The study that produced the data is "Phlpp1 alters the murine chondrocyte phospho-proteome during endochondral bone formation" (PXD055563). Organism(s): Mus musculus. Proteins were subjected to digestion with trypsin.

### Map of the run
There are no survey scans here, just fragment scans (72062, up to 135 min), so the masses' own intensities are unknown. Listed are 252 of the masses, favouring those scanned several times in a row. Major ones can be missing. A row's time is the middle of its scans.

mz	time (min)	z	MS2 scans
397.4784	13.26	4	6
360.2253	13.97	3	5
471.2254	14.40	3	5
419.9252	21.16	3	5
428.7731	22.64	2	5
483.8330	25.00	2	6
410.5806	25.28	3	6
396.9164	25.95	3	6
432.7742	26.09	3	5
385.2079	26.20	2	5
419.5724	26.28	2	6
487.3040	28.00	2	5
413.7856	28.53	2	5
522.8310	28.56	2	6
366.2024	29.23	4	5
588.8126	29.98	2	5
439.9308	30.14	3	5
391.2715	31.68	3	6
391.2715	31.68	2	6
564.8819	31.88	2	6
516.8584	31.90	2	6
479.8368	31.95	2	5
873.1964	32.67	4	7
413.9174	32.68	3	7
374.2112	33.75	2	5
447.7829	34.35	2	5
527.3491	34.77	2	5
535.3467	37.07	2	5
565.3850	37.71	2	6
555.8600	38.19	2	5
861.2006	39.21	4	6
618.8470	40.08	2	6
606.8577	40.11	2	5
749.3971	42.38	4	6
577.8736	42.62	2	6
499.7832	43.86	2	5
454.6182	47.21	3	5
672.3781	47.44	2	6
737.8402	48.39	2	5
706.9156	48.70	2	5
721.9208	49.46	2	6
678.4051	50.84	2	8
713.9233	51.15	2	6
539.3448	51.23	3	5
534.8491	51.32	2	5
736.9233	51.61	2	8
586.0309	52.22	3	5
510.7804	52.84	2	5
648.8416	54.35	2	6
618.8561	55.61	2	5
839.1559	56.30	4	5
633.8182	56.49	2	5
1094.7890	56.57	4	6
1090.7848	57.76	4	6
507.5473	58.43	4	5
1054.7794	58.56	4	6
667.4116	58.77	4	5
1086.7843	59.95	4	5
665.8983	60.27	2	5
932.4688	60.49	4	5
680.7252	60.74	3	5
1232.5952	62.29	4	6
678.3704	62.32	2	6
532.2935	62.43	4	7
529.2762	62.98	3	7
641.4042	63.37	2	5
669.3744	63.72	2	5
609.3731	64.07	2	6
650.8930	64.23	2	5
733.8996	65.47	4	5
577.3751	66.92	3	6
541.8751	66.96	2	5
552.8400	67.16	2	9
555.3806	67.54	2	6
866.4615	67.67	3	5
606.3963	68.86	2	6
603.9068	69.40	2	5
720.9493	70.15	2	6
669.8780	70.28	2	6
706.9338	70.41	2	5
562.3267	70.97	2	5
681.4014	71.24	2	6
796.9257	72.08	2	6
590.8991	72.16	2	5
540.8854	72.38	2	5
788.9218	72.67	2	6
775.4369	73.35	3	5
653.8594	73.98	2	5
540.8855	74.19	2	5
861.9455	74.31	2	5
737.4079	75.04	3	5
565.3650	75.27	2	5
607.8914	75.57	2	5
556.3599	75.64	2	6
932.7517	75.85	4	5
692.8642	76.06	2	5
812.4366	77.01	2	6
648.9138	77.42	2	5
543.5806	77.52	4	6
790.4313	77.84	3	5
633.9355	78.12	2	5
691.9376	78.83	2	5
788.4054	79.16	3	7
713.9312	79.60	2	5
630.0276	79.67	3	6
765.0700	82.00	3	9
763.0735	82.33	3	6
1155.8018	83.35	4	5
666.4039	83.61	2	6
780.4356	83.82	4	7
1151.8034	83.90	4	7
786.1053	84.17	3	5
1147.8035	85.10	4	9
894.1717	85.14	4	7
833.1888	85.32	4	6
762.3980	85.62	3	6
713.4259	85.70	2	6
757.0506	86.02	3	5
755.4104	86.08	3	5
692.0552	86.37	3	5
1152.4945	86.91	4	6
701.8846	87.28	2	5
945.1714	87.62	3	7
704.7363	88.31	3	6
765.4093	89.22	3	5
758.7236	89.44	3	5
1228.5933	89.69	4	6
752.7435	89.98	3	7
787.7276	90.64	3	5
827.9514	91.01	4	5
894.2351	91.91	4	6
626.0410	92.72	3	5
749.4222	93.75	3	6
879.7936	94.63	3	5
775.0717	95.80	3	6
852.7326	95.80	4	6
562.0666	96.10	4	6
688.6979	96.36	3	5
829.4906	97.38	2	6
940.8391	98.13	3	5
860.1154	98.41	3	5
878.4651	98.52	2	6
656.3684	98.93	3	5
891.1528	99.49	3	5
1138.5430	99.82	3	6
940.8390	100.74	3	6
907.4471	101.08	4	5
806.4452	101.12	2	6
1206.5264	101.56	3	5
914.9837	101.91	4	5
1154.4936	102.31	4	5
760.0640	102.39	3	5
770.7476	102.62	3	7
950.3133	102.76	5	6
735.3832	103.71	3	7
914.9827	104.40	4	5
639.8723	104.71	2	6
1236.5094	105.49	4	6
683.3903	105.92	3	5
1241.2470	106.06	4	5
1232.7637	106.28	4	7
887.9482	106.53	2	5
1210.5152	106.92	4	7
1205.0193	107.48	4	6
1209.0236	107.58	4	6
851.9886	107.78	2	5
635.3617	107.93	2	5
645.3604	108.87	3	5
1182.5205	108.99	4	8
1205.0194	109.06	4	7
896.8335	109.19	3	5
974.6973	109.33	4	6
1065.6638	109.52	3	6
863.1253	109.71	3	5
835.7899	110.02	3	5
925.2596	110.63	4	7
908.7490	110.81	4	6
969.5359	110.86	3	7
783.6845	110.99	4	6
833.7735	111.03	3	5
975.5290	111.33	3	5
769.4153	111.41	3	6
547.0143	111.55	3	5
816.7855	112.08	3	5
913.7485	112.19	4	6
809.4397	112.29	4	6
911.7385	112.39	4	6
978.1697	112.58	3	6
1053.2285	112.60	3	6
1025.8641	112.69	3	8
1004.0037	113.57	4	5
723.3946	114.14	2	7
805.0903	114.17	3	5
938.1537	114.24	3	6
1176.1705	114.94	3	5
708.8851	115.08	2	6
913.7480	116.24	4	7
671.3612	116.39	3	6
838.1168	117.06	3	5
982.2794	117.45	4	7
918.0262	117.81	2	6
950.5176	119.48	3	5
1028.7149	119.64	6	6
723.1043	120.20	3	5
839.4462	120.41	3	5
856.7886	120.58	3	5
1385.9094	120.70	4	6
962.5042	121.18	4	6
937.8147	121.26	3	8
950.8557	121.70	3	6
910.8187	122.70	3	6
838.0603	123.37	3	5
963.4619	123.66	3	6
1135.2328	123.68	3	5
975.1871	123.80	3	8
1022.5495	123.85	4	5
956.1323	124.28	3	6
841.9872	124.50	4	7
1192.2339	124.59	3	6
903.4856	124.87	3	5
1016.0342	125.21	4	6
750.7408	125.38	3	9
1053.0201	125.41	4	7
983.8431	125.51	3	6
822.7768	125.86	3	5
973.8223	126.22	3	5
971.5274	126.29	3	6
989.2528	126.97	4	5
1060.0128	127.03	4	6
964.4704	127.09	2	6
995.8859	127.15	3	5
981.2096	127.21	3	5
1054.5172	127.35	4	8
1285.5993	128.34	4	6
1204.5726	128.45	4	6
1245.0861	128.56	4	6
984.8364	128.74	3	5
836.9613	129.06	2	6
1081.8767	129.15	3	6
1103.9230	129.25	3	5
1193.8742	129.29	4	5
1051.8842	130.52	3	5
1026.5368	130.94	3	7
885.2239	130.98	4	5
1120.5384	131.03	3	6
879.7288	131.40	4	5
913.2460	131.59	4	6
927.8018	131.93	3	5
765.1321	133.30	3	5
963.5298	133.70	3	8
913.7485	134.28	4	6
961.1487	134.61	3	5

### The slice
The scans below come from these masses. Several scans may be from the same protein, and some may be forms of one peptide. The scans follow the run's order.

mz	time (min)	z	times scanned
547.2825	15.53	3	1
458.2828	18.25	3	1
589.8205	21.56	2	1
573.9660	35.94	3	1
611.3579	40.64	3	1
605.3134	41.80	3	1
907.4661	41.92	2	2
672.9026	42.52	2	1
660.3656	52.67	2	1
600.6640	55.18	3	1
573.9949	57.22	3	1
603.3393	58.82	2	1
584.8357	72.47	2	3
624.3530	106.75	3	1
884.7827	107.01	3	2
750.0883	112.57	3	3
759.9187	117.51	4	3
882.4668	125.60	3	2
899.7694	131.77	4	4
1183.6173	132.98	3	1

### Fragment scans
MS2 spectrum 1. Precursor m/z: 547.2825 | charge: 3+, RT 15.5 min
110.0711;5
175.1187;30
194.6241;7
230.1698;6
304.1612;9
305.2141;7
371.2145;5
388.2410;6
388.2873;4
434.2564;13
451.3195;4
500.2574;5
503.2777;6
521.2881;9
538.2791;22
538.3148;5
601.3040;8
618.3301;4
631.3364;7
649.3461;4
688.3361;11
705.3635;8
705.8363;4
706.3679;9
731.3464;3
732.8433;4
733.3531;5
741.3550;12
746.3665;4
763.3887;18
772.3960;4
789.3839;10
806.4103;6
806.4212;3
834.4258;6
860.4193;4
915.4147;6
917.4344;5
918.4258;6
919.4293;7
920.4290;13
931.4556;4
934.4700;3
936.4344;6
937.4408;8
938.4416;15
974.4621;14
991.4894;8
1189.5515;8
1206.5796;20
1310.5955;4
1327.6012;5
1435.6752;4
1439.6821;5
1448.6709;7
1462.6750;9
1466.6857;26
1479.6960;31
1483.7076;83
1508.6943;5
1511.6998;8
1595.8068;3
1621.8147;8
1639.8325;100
Top hit: (tmtpro)-ESQGGATSTEGRR
Confidence: secure, 99%
What each peak is: 175.12 y1, 388.24 y3, 194.62 y3(2+), 618.33 y5, 705.36 y6, 806.41 y7, 934.47 y9, 991.49 y10, 1206.58 y12, 434.26 b1, 521.29 b2, 649.35 b3, 706.37 b4, 763.39 b5, 834.43 b6, 371.21 y3-17, 500.26 y4-17, 601.30 y5-17, 688.34 y6-17, 789.38 y7-17, 860.42 y8-17, 917.43 y9-17, 974.46 y10-17, 1189.55 y12-17, 503.28 b2-18, 631.34 b3-18, 746.37 b5-17, 1639.83 precursor, 305.21 intact tag

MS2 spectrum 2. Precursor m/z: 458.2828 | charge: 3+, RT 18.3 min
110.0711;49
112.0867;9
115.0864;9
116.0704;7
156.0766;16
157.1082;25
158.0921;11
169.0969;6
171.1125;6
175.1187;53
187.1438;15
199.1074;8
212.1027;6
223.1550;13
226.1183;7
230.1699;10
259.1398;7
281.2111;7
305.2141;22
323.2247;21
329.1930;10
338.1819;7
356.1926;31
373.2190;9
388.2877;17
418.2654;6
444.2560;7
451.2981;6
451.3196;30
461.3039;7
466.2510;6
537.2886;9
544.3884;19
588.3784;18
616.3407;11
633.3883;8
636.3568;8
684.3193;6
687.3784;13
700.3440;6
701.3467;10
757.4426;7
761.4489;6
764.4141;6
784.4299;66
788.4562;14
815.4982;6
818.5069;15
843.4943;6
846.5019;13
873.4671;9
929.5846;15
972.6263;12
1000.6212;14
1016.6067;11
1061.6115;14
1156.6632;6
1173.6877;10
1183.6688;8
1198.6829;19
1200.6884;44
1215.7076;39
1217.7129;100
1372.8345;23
Top hit: RK(tmtpro)PAATAPTR
Confidence: secure, 99%
What each peak is: 175.12 y1, 373.22 y3, 444.26 y4, 616.34 y6, 687.38 y7, 784.43 y8, 929.58 b6, 1000.62 b7, 157.11 y1-18, 158.09 y1-17, 259.14 y2-17, 356.19 y3-17, 972.63 a7, 1372.83 precursor, 112.09 immonium R-17, 305.21 intact tag

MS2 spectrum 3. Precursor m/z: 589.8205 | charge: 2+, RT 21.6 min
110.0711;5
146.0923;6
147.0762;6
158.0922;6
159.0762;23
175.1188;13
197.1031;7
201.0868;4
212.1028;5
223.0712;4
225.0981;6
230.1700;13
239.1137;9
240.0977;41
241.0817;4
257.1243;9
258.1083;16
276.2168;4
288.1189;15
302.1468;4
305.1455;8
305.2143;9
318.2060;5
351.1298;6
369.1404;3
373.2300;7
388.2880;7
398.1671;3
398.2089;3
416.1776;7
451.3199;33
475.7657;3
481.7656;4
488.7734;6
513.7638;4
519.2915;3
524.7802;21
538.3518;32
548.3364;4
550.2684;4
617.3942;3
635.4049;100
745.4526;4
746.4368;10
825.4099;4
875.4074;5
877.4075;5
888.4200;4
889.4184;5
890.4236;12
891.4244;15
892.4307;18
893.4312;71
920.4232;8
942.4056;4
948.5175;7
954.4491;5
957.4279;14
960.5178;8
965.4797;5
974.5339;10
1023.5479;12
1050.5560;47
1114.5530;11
Top hit: SAEQQPSK(tmtpro)
Confidence: secure, 99%
What each peak is: 451.32 y1, 538.35 y2, 635.40 y3, 159.08 b2, 288.12 b3, 416.18 b4, 617.39 y3-18, 745.45 y4-18, 746.44 y4-17, 373.23 y4-18(2+), 398.17 b4-18, 305.21 intact tag

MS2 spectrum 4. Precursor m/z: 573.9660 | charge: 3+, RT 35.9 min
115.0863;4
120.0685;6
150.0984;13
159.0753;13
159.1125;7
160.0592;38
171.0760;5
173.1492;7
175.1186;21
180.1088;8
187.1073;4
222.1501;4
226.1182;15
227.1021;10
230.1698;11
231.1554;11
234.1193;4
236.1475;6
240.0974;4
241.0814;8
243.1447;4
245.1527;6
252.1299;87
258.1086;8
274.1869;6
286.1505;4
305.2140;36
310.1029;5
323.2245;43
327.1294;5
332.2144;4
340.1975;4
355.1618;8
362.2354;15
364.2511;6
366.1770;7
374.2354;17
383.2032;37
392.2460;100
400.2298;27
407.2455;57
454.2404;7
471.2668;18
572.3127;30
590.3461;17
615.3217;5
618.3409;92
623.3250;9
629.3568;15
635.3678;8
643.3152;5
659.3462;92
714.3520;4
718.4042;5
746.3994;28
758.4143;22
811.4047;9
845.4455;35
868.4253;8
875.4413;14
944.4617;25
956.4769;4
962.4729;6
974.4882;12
Top hit: (tmtpro)-SPEQESVSTAPQR
Confidence: secure, 99%
What each peak is: 175.12 y1, 400.23 y3, 471.27 y4, 572.31 y5, 659.35 y6, 758.41 y7, 845.45 y8, 974.49 y9, 392.25 b1, 618.34 b3, 746.40 b4, 875.44 b5, 962.47 b6, 286.15 y2-17, 383.20 y3-17, 454.24 y4-17, 956.48 y9-18, 944.46 b6-18, 364.25 a1, 590.35 a3, 718.40 a4, 159.11 int(SV-28), 187.11 int(SV), 226.12 int(PQ), 227.10 int(PE), 240.10 int(EQ-18), 258.11 int(EQ), 355.16 int(PEQ), 305.21 intact tag

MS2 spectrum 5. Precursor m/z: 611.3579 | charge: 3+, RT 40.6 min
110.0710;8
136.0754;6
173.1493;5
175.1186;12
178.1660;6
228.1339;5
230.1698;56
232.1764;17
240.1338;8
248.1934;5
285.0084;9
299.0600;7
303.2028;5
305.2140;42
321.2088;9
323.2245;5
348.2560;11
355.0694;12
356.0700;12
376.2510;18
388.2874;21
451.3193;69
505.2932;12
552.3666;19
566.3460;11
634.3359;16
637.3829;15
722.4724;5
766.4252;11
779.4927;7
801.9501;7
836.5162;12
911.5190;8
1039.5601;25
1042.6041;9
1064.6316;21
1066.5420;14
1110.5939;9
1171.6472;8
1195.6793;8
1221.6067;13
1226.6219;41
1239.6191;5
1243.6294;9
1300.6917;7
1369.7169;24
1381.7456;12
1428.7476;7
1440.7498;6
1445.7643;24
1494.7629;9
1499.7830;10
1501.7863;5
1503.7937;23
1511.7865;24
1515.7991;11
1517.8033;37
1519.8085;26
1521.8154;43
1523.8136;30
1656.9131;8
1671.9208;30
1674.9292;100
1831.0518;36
Top hit: (tmtpro)-AEEK(tmtpro)EADK(tmtpro)
Confidence: secure, 99%
What each peak is: 451.32 y1, 566.35 y2, 637.38 y3, 766.43 y4, 376.25 b1, 505.29 b2, 634.34 b3, 1195.68 b5, 1381.75 b7, 348.26 a1, 305.21 intact tag

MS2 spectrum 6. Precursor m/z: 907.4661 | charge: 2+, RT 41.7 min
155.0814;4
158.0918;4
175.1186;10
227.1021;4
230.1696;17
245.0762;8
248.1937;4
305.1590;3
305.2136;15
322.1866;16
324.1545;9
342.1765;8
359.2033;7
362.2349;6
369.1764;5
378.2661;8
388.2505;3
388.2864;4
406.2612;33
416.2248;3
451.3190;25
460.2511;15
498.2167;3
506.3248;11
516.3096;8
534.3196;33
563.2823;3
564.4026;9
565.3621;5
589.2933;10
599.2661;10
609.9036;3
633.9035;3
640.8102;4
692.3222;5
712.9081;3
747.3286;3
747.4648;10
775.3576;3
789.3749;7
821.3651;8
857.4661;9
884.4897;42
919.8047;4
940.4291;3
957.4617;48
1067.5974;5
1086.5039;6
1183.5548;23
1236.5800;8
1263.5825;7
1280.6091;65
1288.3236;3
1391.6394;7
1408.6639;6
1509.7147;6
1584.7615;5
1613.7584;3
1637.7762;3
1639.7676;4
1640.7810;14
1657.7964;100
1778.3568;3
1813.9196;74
Top hit: (tmtpro)-TQPPEPAAEETPSR
Confidence: secure, 99%
What each peak is: 175.12 y1, 359.20 y3, 460.25 y4, 589.29 y5, 789.37 y7, 957.46 y9, 1086.50 y10, 1183.55 y11, 1280.61 y12, 640.81 y12(2+), 1408.66 y13, 406.26 b1, 534.32 b2, 857.47 b5, 158.09 y1-17, 342.18 y3-17, 940.43 y9-17, 1263.58 y12-17, 1391.64 y13-17, 516.31 b2-18, 378.27 a1, 506.32 a2, 1813.92 precursor, 227.10 int(PE), 324.15 int(PPE), 369.18 int(EPAA), 498.22 int(PAAEE), 563.28 int(PPEPAA), 599.27 int(PAAEET), 305.21 intact tag

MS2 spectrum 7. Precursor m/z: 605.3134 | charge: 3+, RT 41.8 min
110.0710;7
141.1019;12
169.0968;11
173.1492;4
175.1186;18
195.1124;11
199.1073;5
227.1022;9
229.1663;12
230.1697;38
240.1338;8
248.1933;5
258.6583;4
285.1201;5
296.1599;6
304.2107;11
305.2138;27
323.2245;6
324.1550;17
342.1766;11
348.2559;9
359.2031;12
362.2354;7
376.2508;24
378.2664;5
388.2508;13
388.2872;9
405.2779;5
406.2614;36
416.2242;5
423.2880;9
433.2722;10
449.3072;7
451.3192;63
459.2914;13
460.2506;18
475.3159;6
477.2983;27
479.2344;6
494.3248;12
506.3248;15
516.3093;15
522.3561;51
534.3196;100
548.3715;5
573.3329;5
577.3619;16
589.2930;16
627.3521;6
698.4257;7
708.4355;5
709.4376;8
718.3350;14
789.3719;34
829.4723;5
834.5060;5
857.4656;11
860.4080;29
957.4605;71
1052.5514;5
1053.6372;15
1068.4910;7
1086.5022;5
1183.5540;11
Same neutral mass as scan 6, at another charge and at about the same time. Shared peaks include scan 6's y1, y3, y4, y5, y7, y9, y10 and y11.
Top hit: (tmtpro)-TQPPEPAAEETPSR
Confidence: secure, 99%
What each peak is: 175.12 y1, 359.20 y3, 460.25 y4, 589.29 y5, 718.34 y6, 789.37 y7, 860.41 y8, 957.46 y9, 479.23 y9(2+), 1086.50 y10, 1183.55 y11, 406.26 b1, 534.32 b2, 857.47 b5, 342.18 y3-17, 1068.49 y10-18, 516.31 b2-18, 378.27 a1, 506.32 a2, 829.47 a5, 141.10 int(PA-28), 169.10 int(PA), 195.11 int(PP), 199.11 int(TP), 227.10 int(PE), 240.13 int(PAA), 324.16 int(PPE), 305.21 intact tag

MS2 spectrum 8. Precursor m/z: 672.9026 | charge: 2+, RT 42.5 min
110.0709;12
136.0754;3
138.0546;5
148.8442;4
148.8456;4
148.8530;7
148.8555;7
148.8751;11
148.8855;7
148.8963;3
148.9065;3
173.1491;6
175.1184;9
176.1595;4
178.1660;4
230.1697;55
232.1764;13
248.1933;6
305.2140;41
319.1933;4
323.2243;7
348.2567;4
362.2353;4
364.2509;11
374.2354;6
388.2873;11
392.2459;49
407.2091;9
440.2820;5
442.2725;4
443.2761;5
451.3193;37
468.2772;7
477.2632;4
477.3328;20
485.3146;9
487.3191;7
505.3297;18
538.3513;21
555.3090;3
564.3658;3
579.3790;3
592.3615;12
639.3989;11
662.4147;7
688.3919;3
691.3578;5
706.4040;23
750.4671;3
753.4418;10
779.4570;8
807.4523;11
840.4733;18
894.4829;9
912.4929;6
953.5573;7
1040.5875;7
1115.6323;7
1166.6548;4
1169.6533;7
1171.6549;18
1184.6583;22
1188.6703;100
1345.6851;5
Top hit: (tmtpro)-SISNTSK(tmtpro)
Confidence: secure, 99%
What each peak is: 451.32 y1, 538.35 y2, 639.40 y3, 753.44 y4, 840.47 y5, 953.56 y6, 392.25 b1, 505.33 b2, 592.36 b3, 706.40 b4, 807.45 b5, 894.48 b6, 468.28 y6-18(2+), 487.32 b2-18, 688.39 b4-18, 364.25 a1, 477.33 a2, 564.37 a3, 779.46 a5, 305.21 intact tag

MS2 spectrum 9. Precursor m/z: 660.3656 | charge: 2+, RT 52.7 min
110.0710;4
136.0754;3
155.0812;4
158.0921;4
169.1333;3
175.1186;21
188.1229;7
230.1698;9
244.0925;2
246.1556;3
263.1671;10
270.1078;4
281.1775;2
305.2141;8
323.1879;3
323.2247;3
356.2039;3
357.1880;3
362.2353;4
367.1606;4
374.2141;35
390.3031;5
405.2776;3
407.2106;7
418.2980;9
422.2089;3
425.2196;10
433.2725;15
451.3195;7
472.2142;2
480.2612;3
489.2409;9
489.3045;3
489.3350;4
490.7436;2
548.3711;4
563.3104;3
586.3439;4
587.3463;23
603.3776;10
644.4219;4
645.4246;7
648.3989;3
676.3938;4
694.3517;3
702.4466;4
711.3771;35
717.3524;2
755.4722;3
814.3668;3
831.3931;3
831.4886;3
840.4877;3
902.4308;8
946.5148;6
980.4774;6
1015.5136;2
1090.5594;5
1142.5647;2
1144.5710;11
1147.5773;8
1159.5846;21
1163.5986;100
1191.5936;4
Top hit: (tmtpro)-LANVEDQAR
Confidence: secure, 99%
What each peak is: 175.12 y1, 246.16 y2, 374.21 y3, 489.24 y4, 717.35 y6, 831.39 y7, 902.43 y8, 418.30 b1, 489.34 b2, 603.38 b3, 702.45 b4, 831.49 b5, 946.51 b6, 158.09 y1-17, 356.20 y3-18, 357.19 y3-17, 472.21 y4-17, 814.37 y7-17, 390.30 a1, 305.21 intact tag

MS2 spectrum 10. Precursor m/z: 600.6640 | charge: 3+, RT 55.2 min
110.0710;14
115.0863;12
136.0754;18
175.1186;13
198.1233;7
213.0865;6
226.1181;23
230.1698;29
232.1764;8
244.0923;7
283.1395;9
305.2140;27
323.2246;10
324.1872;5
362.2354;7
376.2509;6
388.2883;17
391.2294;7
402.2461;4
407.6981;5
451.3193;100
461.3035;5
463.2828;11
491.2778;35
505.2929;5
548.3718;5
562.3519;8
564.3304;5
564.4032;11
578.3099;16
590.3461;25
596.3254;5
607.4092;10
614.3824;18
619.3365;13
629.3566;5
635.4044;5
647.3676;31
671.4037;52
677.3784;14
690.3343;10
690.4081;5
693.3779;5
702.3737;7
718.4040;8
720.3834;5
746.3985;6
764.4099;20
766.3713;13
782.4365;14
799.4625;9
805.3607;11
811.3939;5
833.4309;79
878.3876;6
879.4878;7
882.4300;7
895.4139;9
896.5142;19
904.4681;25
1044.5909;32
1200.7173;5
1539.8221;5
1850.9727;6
Top hit: (tmtpro)-AENM(ox)EAAAQLK(tmtpro)
Confidence: secure, 99%
What each peak is: 451.32 y1, 564.40 y2, 376.25 b1, 505.29 b2, 619.34 b3, 766.37 b4, 895.41 b5, 702.37 b4-64, 878.39 b5-17, 305.21 intact tag

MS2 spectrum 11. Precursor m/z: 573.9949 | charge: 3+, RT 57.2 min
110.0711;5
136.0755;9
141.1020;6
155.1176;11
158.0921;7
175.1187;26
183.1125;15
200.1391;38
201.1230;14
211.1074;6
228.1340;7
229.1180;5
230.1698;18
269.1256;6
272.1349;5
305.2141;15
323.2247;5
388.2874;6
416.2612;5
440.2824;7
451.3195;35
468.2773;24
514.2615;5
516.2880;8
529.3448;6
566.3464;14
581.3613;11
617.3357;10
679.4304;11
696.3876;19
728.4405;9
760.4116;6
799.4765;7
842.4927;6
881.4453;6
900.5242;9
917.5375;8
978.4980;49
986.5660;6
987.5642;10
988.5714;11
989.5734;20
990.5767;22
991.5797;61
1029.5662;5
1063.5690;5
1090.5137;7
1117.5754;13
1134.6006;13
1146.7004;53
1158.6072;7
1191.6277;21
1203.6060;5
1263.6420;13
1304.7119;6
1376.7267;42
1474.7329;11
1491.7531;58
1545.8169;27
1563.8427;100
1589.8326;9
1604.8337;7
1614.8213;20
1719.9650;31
Top hit: (tmtpro)-TREETAAQLAGLR
Confidence: probable, 90%
What each peak is: 175.12 y1, 416.26 y4, 529.34 y5, 728.44 y7, 799.48 y8, 900.52 y9, 1029.57 y10, 1158.61 y11, 1063.57 b7, 1191.63 b8, 1304.71 b9, 158.09 y1-17, 1719.97 precursor, 305.21 intact tag

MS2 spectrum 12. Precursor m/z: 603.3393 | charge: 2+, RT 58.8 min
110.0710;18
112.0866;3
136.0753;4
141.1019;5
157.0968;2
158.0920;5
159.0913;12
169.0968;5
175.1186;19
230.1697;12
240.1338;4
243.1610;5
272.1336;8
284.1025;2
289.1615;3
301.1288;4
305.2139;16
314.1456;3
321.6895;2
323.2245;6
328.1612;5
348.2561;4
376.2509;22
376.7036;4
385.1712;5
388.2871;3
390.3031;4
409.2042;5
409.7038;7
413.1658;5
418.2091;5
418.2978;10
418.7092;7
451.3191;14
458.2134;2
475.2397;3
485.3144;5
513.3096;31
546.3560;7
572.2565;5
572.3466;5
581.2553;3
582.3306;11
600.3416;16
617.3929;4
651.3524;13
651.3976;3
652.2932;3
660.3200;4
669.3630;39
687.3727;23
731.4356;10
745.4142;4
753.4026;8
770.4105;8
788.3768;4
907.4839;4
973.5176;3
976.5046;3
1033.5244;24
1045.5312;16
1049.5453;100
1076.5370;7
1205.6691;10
Top hit: (tmtpro)-LQANWNR
Confidence: secure, 99%
What each peak is: 175.12 y1, 289.16 y2, 475.24 y3, 660.32 y5, 788.38 y6, 418.30 b1, 546.36 b2, 617.39 b3, 731.44 b4, 158.09 y1-17, 272.13 y2-17, 458.21 y3-17, 572.26 y4-17, 390.30 a1, 1205.67 precursor, 112.09 immonium R-17, 159.09 immonium W, 305.21 intact tag

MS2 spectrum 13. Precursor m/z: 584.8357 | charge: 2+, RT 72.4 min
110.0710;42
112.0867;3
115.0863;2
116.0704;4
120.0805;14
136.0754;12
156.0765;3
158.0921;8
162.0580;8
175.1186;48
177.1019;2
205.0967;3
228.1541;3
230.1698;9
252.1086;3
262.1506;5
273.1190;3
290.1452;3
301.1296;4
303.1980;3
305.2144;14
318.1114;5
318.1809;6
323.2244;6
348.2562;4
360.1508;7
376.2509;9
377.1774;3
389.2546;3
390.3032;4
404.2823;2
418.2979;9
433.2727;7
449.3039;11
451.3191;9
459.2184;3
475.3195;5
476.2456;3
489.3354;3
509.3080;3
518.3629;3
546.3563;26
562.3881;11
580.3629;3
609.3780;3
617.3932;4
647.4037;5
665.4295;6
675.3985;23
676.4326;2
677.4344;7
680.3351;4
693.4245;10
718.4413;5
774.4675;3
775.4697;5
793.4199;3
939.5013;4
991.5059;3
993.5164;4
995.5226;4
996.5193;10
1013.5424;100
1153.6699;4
Top hit: (tmtpro)-ALGFVSDR
Confidence: secure, 99%
What each peak is: 175.12 y1, 290.15 y2, 377.18 y3, 476.25 y4, 680.34 y6, 793.42 y7, 376.25 b1, 489.34 b2, 546.36 b3, 693.42 b4, 158.09 y1-17, 273.12 y2-17, 360.15 y3-17, 459.22 y4-17, 348.26 a1, 518.36 a3, 665.43 a4, 318.18 int(LGF), 112.09 immonium R-17, 120.08 immonium F, 305.21 intact tag

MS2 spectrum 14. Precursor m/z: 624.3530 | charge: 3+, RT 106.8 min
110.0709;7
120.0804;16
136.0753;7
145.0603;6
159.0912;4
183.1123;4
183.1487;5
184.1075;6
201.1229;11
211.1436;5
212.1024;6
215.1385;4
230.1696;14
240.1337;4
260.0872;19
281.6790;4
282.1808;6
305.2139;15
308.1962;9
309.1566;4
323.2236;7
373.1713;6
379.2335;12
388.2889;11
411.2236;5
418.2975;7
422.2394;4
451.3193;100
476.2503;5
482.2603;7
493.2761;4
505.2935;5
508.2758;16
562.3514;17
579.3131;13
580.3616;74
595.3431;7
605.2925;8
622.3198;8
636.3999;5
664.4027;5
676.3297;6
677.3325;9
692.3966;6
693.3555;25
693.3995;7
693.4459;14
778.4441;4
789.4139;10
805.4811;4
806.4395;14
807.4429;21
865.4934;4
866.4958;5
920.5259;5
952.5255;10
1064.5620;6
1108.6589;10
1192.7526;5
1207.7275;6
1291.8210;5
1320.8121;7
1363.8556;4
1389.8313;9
Top hit: NPPLAEALLSGDLEK(tmtpro)
Confidence: secure, 99%
What each peak is: 451.32 y1, 580.36 y2, 693.45 y3, 865.49 y5, 952.53 y6, 212.10 b2, 309.16 b3, 422.24 b4, 493.28 b5, 622.32 b6, 693.36 b7, 806.44 b8, 562.35 y2-18, 281.68 y2-18(2+), 476.25 b5-17, 605.29 b6-17, 676.33 b7-17, 789.41 b8-17, 184.11 a2, 778.44 a8, 145.06 int(SG), 183.11 int(LS-18), 183.15 int(PL-28), 201.12 int(LS), 211.14 int(PL), 260.09 int(SGD), 282.18 int(PLA), 308.20 int(PPL), 373.17 int(LSGD), 379.23 int(PPLA), 411.22 int(PLAE), 482.26 int(PLAEA), 508.28 int(PPLAE), 579.31 int(PPLAEA), 595.34 int(PLAEAL), 305.21 intact tag

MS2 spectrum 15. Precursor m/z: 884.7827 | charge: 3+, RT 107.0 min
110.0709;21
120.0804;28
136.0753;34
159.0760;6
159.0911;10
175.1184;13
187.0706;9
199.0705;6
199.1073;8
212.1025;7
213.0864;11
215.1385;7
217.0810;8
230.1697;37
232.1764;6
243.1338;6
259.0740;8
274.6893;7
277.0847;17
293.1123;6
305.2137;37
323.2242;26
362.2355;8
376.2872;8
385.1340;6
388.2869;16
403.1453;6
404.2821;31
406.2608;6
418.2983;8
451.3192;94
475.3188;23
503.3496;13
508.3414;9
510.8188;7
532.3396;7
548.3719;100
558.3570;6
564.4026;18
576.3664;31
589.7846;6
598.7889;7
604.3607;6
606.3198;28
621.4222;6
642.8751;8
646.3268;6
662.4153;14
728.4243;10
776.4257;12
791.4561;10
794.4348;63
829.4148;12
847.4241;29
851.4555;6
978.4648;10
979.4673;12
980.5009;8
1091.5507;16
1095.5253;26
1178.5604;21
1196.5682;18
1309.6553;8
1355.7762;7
Top hit: (tmtpro)-GITW(diox)GEDTLM(ox)EYLENPK(tmtpro)
Confidence: probable, 90%
What each peak is: 451.32 y1, 548.37 y2, 274.69 y2(2+), 662.42 y3, 791.46 y4, 362.24 b1, 475.32 b2, 576.37 b3, 794.43 b4, 851.46 b5, 980.50 b6, 1095.53 b7, 1196.57 b8, 1309.66 b9, 558.36 b3-18, 776.43 b4-18, 1178.56 b8-18, 159.08 int(GE-28), 187.07 int(GE), 199.07 int(DT-18), 212.10 int(NP), 215.14 int(IT), 217.08 int(DT), 243.13 int(LE), 259.07 int(M(ox)E-18), 277.08 int(M(ox)E), 293.11 int(EY), 403.15 int(GEDT), 136.08 immonium Y, 159.09 immonium W, 305.21 intact tag

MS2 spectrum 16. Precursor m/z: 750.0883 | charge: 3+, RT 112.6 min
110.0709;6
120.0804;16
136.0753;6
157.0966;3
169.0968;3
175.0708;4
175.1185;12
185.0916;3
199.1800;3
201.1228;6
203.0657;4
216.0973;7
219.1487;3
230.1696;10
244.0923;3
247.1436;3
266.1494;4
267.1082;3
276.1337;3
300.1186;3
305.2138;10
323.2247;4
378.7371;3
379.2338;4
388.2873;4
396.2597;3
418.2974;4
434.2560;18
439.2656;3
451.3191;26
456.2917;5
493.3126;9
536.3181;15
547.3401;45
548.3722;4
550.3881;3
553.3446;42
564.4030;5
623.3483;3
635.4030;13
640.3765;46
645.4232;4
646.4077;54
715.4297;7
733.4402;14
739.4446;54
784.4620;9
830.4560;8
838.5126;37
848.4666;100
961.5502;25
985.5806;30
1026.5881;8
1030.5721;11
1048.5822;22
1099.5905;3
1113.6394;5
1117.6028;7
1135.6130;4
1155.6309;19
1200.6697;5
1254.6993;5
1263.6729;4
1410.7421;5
Top hit: (tmtpro)-ELVSDLSSQFVVSPPALR
Confidence: favoured, 70%
Lower-ranked matches: (tmtpro)-ELVSDISSQFVVSPPALR [outside chance, 30%]
I/L variants: identical fragment masses.
What each peak is for the leading candidate: 175.12 y1, 456.29 y4, 553.34 y5, 640.38 y6, 739.44 y7, 838.51 y8, 985.58 y9, 1113.64 y10, 1200.67 y11, 434.26 b1, 547.34 b2, 646.41 b3, 733.44 b4, 848.47 b5, 961.55 b6, 1048.58 b7, 1135.61 b8, 1263.67 b9, 1410.74 b10, 439.27 y4-17, 536.32 y5-17, 623.35 y6-17, 715.43 b4-18, 830.46 b5-18, 1030.57 b7-18, 1117.60 b8-18, 157.10 int(SP-28), 169.10 int(PA), 175.07 int(SS), 185.09 int(SP), 201.12 int(LS), 203.07 int(SD), 216.10 int(SQ), 219.15 int(FV-28), 247.14 int(FV), 266.15 int(PPA), 276.13 int(QF), 379.23 int(PPAL), 120.08 immonium F, 305.21 intact tag

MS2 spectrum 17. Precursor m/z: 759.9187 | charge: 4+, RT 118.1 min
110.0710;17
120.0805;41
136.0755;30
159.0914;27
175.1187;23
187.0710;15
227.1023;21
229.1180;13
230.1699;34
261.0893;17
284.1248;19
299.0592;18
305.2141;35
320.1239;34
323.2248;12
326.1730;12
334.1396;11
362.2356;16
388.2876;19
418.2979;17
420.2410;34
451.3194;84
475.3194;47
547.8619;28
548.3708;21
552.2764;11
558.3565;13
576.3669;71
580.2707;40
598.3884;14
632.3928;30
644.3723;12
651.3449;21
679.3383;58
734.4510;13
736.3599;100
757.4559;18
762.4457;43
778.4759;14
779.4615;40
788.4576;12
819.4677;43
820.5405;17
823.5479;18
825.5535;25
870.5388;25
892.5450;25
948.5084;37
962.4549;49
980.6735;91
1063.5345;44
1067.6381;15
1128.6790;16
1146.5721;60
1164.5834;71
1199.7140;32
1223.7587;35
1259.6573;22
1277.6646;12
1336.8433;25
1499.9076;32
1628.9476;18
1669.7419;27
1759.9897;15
Against scan 15, the neutral mass is about 384.32 Da heavier. Recurring here: that scan's b1, b2, b3 and y1.
Top hit: (tmtpro)-GITWGEDTLMEYLENPK(tmtpro)K(tmtpro)
Confidence: secure, 99%
What each peak is: 451.32 y1, 980.67 y3, 547.86 y4(2+), 1223.76 y5, 1336.84 y6, 1499.91 y7, 1628.95 y8, 1759.99 y9, 362.24 b1, 475.32 b2, 576.37 b3, 762.45 b4, 819.47 b5, 948.51 b6, 1063.53 b7, 1164.58 b8, 1277.66 b9, 558.36 b3-18, 1146.57 b8-18, 1259.66 b9-18, 548.37 a3, 734.45 a4, 187.07 int(GE), 261.09 int(ME), 136.08 immonium Y, 159.09 immonium W, 305.21 intact tag

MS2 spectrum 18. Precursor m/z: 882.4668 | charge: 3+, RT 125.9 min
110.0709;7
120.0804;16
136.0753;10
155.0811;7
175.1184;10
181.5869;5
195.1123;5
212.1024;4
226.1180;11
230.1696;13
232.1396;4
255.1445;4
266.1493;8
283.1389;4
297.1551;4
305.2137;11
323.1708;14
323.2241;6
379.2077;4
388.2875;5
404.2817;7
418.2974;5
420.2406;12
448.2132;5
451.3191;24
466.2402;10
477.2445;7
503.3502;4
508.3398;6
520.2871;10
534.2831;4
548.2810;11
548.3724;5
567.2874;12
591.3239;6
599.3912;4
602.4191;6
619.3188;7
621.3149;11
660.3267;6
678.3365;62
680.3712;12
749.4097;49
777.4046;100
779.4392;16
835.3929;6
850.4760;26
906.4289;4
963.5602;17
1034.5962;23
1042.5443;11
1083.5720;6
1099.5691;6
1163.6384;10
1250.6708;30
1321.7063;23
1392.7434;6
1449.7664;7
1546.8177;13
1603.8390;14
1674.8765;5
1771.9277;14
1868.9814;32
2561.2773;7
Top hit: (tmtpro)-DGGSGVPPAGPGAASEALAVLTSFGR
Confidence: secure, 99%
What each peak is: 175.12 y1, 232.14 y2, 379.21 y3, 466.24 y4, 567.29 y5, 680.37 y6, 779.44 y7, 850.48 y8, 963.56 y9, 1034.60 y10, 1163.64 y11, 1250.67 y12, 1321.71 y13, 1392.74 y14, 1449.77 y15, 1546.82 y16, 1603.84 y17, 1674.88 y18, 1771.93 y19, 1868.98 y20, 420.24 b1, 534.28 b3, 621.31 b4, 678.34 b5, 777.40 b6, 1042.54 b9, 1099.57 b10, 660.33 b5-18, 749.41 a6, 155.08 int(GP), 195.11 int(PP), 212.10 int(GPG), 226.12 int(PAG), 266.15 int(PPA), 283.14 int(AGPG), 297.16 int(PGAA), 323.17 int(PPAG), 477.24 int(PPAGPG), 120.08 immonium F, 305.21 intact tag

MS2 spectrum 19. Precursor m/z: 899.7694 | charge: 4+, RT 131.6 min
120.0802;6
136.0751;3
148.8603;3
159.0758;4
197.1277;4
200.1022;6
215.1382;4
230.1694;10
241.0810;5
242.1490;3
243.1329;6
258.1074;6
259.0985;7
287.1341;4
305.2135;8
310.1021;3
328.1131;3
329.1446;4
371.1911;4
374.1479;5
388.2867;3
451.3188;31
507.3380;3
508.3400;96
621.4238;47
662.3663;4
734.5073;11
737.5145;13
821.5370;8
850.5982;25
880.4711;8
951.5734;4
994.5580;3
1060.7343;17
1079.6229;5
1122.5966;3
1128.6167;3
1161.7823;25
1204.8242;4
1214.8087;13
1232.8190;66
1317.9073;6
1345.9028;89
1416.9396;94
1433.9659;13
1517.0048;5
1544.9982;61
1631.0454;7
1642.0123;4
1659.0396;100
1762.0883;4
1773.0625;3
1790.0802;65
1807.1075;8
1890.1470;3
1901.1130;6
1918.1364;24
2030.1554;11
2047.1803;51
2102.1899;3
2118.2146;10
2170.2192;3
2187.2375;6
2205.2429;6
Top hit: (tmtpro)-K(tmtpro)LPLTALAQNMQEASAQLEESLLGK(tmtpro)
Confidence: secure, 99%
What each peak is: 451.32 y1, 508.34 y2, 621.42 y3, 734.51 y4, 821.54 y5, 1079.62 y7, 737.51 b1, 850.60 b2, 1060.73 b4, 1161.78 b5, 1232.82 b6, 1345.90 b7, 1416.94 b8, 1545.00 b9, 1659.04 b10, 1790.08 b11, 1918.14 b12, 2047.18 b13, 2118.21 b14, 2205.24 b15, 1214.81 b6-18, 1642.01 b10-17, 1773.06 b11-17, 1901.11 b12-17, 2030.16 b13-17, 2187.24 b15-18, 1204.82 a6, 1317.91 a7, 1517.00 a9, 1631.05 a10, 1762.09 a11, 1890.15 a12, 159.08 int(AS), 197.13 int(LT-18), 200.10 int(AQ), 215.14 int(LT), 242.15 int(QL), 243.13 int(LE), 258.11 int(QE), 287.13 int(SAQ), 329.14 int(QEA), 371.19 int(QLE), 374.15 int(QNM), 305.21 intact tag

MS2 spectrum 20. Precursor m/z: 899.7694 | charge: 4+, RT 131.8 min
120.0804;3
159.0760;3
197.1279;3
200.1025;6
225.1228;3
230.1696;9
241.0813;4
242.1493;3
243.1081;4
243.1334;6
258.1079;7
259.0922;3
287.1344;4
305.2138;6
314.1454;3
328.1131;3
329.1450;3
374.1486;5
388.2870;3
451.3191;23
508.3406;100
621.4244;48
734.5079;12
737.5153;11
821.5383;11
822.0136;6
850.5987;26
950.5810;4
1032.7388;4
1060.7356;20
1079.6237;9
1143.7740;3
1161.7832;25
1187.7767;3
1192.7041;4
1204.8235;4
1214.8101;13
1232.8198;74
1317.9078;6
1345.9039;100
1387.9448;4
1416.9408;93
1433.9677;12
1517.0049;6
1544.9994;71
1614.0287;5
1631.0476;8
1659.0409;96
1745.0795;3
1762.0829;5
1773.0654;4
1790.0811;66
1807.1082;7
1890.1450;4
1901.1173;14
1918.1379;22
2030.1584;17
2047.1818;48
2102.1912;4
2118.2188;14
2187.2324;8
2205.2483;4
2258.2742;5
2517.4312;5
Same precursor as scan 19 and at about the same time. Recurring here: that scan's b14, b15, y1, y2, y3, y4, y5 and y7.
Top hit: (tmtpro)-K(tmtpro)LPLTALAQNMQEASAQLEESLLGK(tmtpro)
Confidence: secure, 99%
What each peak is: 451.32 y1, 508.34 y2, 621.42 y3, 734.51 y4, 821.54 y5, 950.58 y6, 1079.62 y7, 1192.70 y8, 737.52 b1, 850.60 b2, 1060.74 b4, 1161.78 b5, 1232.82 b6, 1345.90 b7, 1416.94 b8, 1545.00 b9, 1659.04 b10, 1790.08 b11, 1918.14 b12, 2047.18 b13, 2118.22 b14, 2205.25 b15, 2517.43 b18, 1143.77 b5-18, 1214.81 b6-18, 1773.07 b11-17, 1901.12 b12-17, 2030.16 b13-17, 2187.23 b15-18, 2258.27 b16-18, 1032.74 a4, 1204.82 a6, 1317.91 a7, 1517.00 a9, 1631.05 a10, 1762.08 a11, 1890.15 a12, 159.08 int(AS), 200.10 int(AQ), 225.12 int(LE-18), 241.08 int(EE-18), 242.15 int(QL), 243.11 int(QN), 243.13 int(LE), 258.11 int(QE), 259.09 int(EE), 287.13 int(SAQ), 314.15 int(AQN), 329.15 int(QEA), 374.15 int(QNM), 305.21 intact tag

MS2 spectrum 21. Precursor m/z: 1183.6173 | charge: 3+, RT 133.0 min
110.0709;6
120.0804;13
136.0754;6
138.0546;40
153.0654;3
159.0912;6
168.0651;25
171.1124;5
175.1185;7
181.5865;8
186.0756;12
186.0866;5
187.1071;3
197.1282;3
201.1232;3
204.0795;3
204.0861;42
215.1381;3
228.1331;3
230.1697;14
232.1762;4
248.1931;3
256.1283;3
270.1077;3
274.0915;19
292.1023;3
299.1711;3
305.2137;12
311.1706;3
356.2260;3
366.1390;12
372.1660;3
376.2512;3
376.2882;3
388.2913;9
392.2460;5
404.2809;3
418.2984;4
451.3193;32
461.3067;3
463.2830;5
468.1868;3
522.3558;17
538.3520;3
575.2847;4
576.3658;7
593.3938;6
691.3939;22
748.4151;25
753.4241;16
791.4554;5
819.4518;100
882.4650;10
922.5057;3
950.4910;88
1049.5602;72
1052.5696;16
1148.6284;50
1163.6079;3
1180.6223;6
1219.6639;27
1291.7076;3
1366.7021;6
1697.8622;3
Top hit: (tmtpro)-SALDGAMVVAASSVQGFSTVWQGLEC(cam)AAK(tmtpro)
Confidence: secure, 99%
What each peak is: 451.32 y1, 522.36 y2, 593.39 y3, 753.42 y4, 882.47 y5, 1052.57 y7, 1180.62 y8, 1366.70 y9, 392.25 b1, 463.28 b2, 576.37 b3, 691.39 b4, 748.42 b5, 819.45 b6, 950.49 b7, 1049.56 b8, 1148.63 b9, 1219.66 b10, 1163.61 y8-17, 791.46 a6, 171.11 int(VA), 186.09 int(QG), 187.11 int(SV), 201.12 int(TV), 228.13 int(VQ), 299.17 int(QGL), 372.17 int(WQG), 120.08 immonium F, 159.09 immonium W, 305.21 intact tag

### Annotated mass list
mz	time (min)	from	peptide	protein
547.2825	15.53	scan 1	(tmtpro)-ESQGGATSTEGRR	Spart
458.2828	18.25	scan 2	RK(tmtpro)PAATAPTR	Scaf11
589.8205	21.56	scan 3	SAEQQPSK(tmtpro)	Scaf11
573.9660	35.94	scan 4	(tmtpro)-SPEQESVSTAPQR	Spart
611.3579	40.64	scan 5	(tmtpro)-AEEK(tmtpro)EADK(tmtpro)	Basp1
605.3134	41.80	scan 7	(tmtpro)-TQPPEPAAEETPSR	Ahctf1
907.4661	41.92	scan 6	(tmtpro)-TQPPEPAAEETPSR	Ahctf1
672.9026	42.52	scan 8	(tmtpro)-SISNTSK(tmtpro)	Ahctf1
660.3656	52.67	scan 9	(tmtpro)-LANVEDQAR	Abt1
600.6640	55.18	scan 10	(tmtpro)-AENM(ox)EAAAQLK(tmtpro)	Ahctf1
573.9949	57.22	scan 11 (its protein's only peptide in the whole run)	(tmtpro)-TREETAAQLAGLR	Pkd2 (rests on one peptide)
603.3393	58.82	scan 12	(tmtpro)-LQANWNR	Spart
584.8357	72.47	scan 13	(tmtpro)-ALGFVSDR	Polr2b
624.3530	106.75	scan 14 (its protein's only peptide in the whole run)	NPPLAEALLSGDLEK(tmtpro)	Ddi2 (rests on one peptide)
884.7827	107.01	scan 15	(tmtpro)-GITW(diox)GEDTLM(ox)EYLENPK(tmtpro)	Cycs
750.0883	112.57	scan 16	(tmtpro)-ELVSDLSSQFVVSPPALR (I or L uncertain)	Ahctf1
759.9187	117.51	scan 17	(tmtpro)-GITWGEDTLMEYLENPK(tmtpro)K(tmtpro)	Cycs
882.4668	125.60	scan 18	(tmtpro)-DGGSGVPPAGPGAASEALAVLTSFGR	Esyt1
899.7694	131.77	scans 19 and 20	(tmtpro)-K(tmtpro)LPLTALAQNMQEASAQLEESLLGK(tmtpro)	Arhgap17
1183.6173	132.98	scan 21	(tmtpro)-SALDGAMVVAASSVQGFSTVWQGLEC(cam)AAK(tmtpro)	Spart

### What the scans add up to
- Scans 1, 4, 12 and 21: 4 peptides of Spartin (Spart, Q8R1X6). These scans cover residues 126-138, 335-341, 537-565 and 641-653 of its 671 residues.
- Scans 2 and 3: 2 peptides of MKIAA3013 protein (Scaf11, Q6ZPE9). These scans cover residues 337-346 and 1161-1168 of its 1461 residues.
- Scans 6, 7, 8, 10 and 16: 4 peptides of Protein ELYS (Ahctf1, Q8CJF7). These scans cover residues 1832-1845, 2109-2137 and 2142-2148 of its 2243 residues.
- Scans 15 and 17: 2 peptides of Cytochrome c, somatic (Cycs, P62897). These scans cover residues 57-74 of its 105 residues.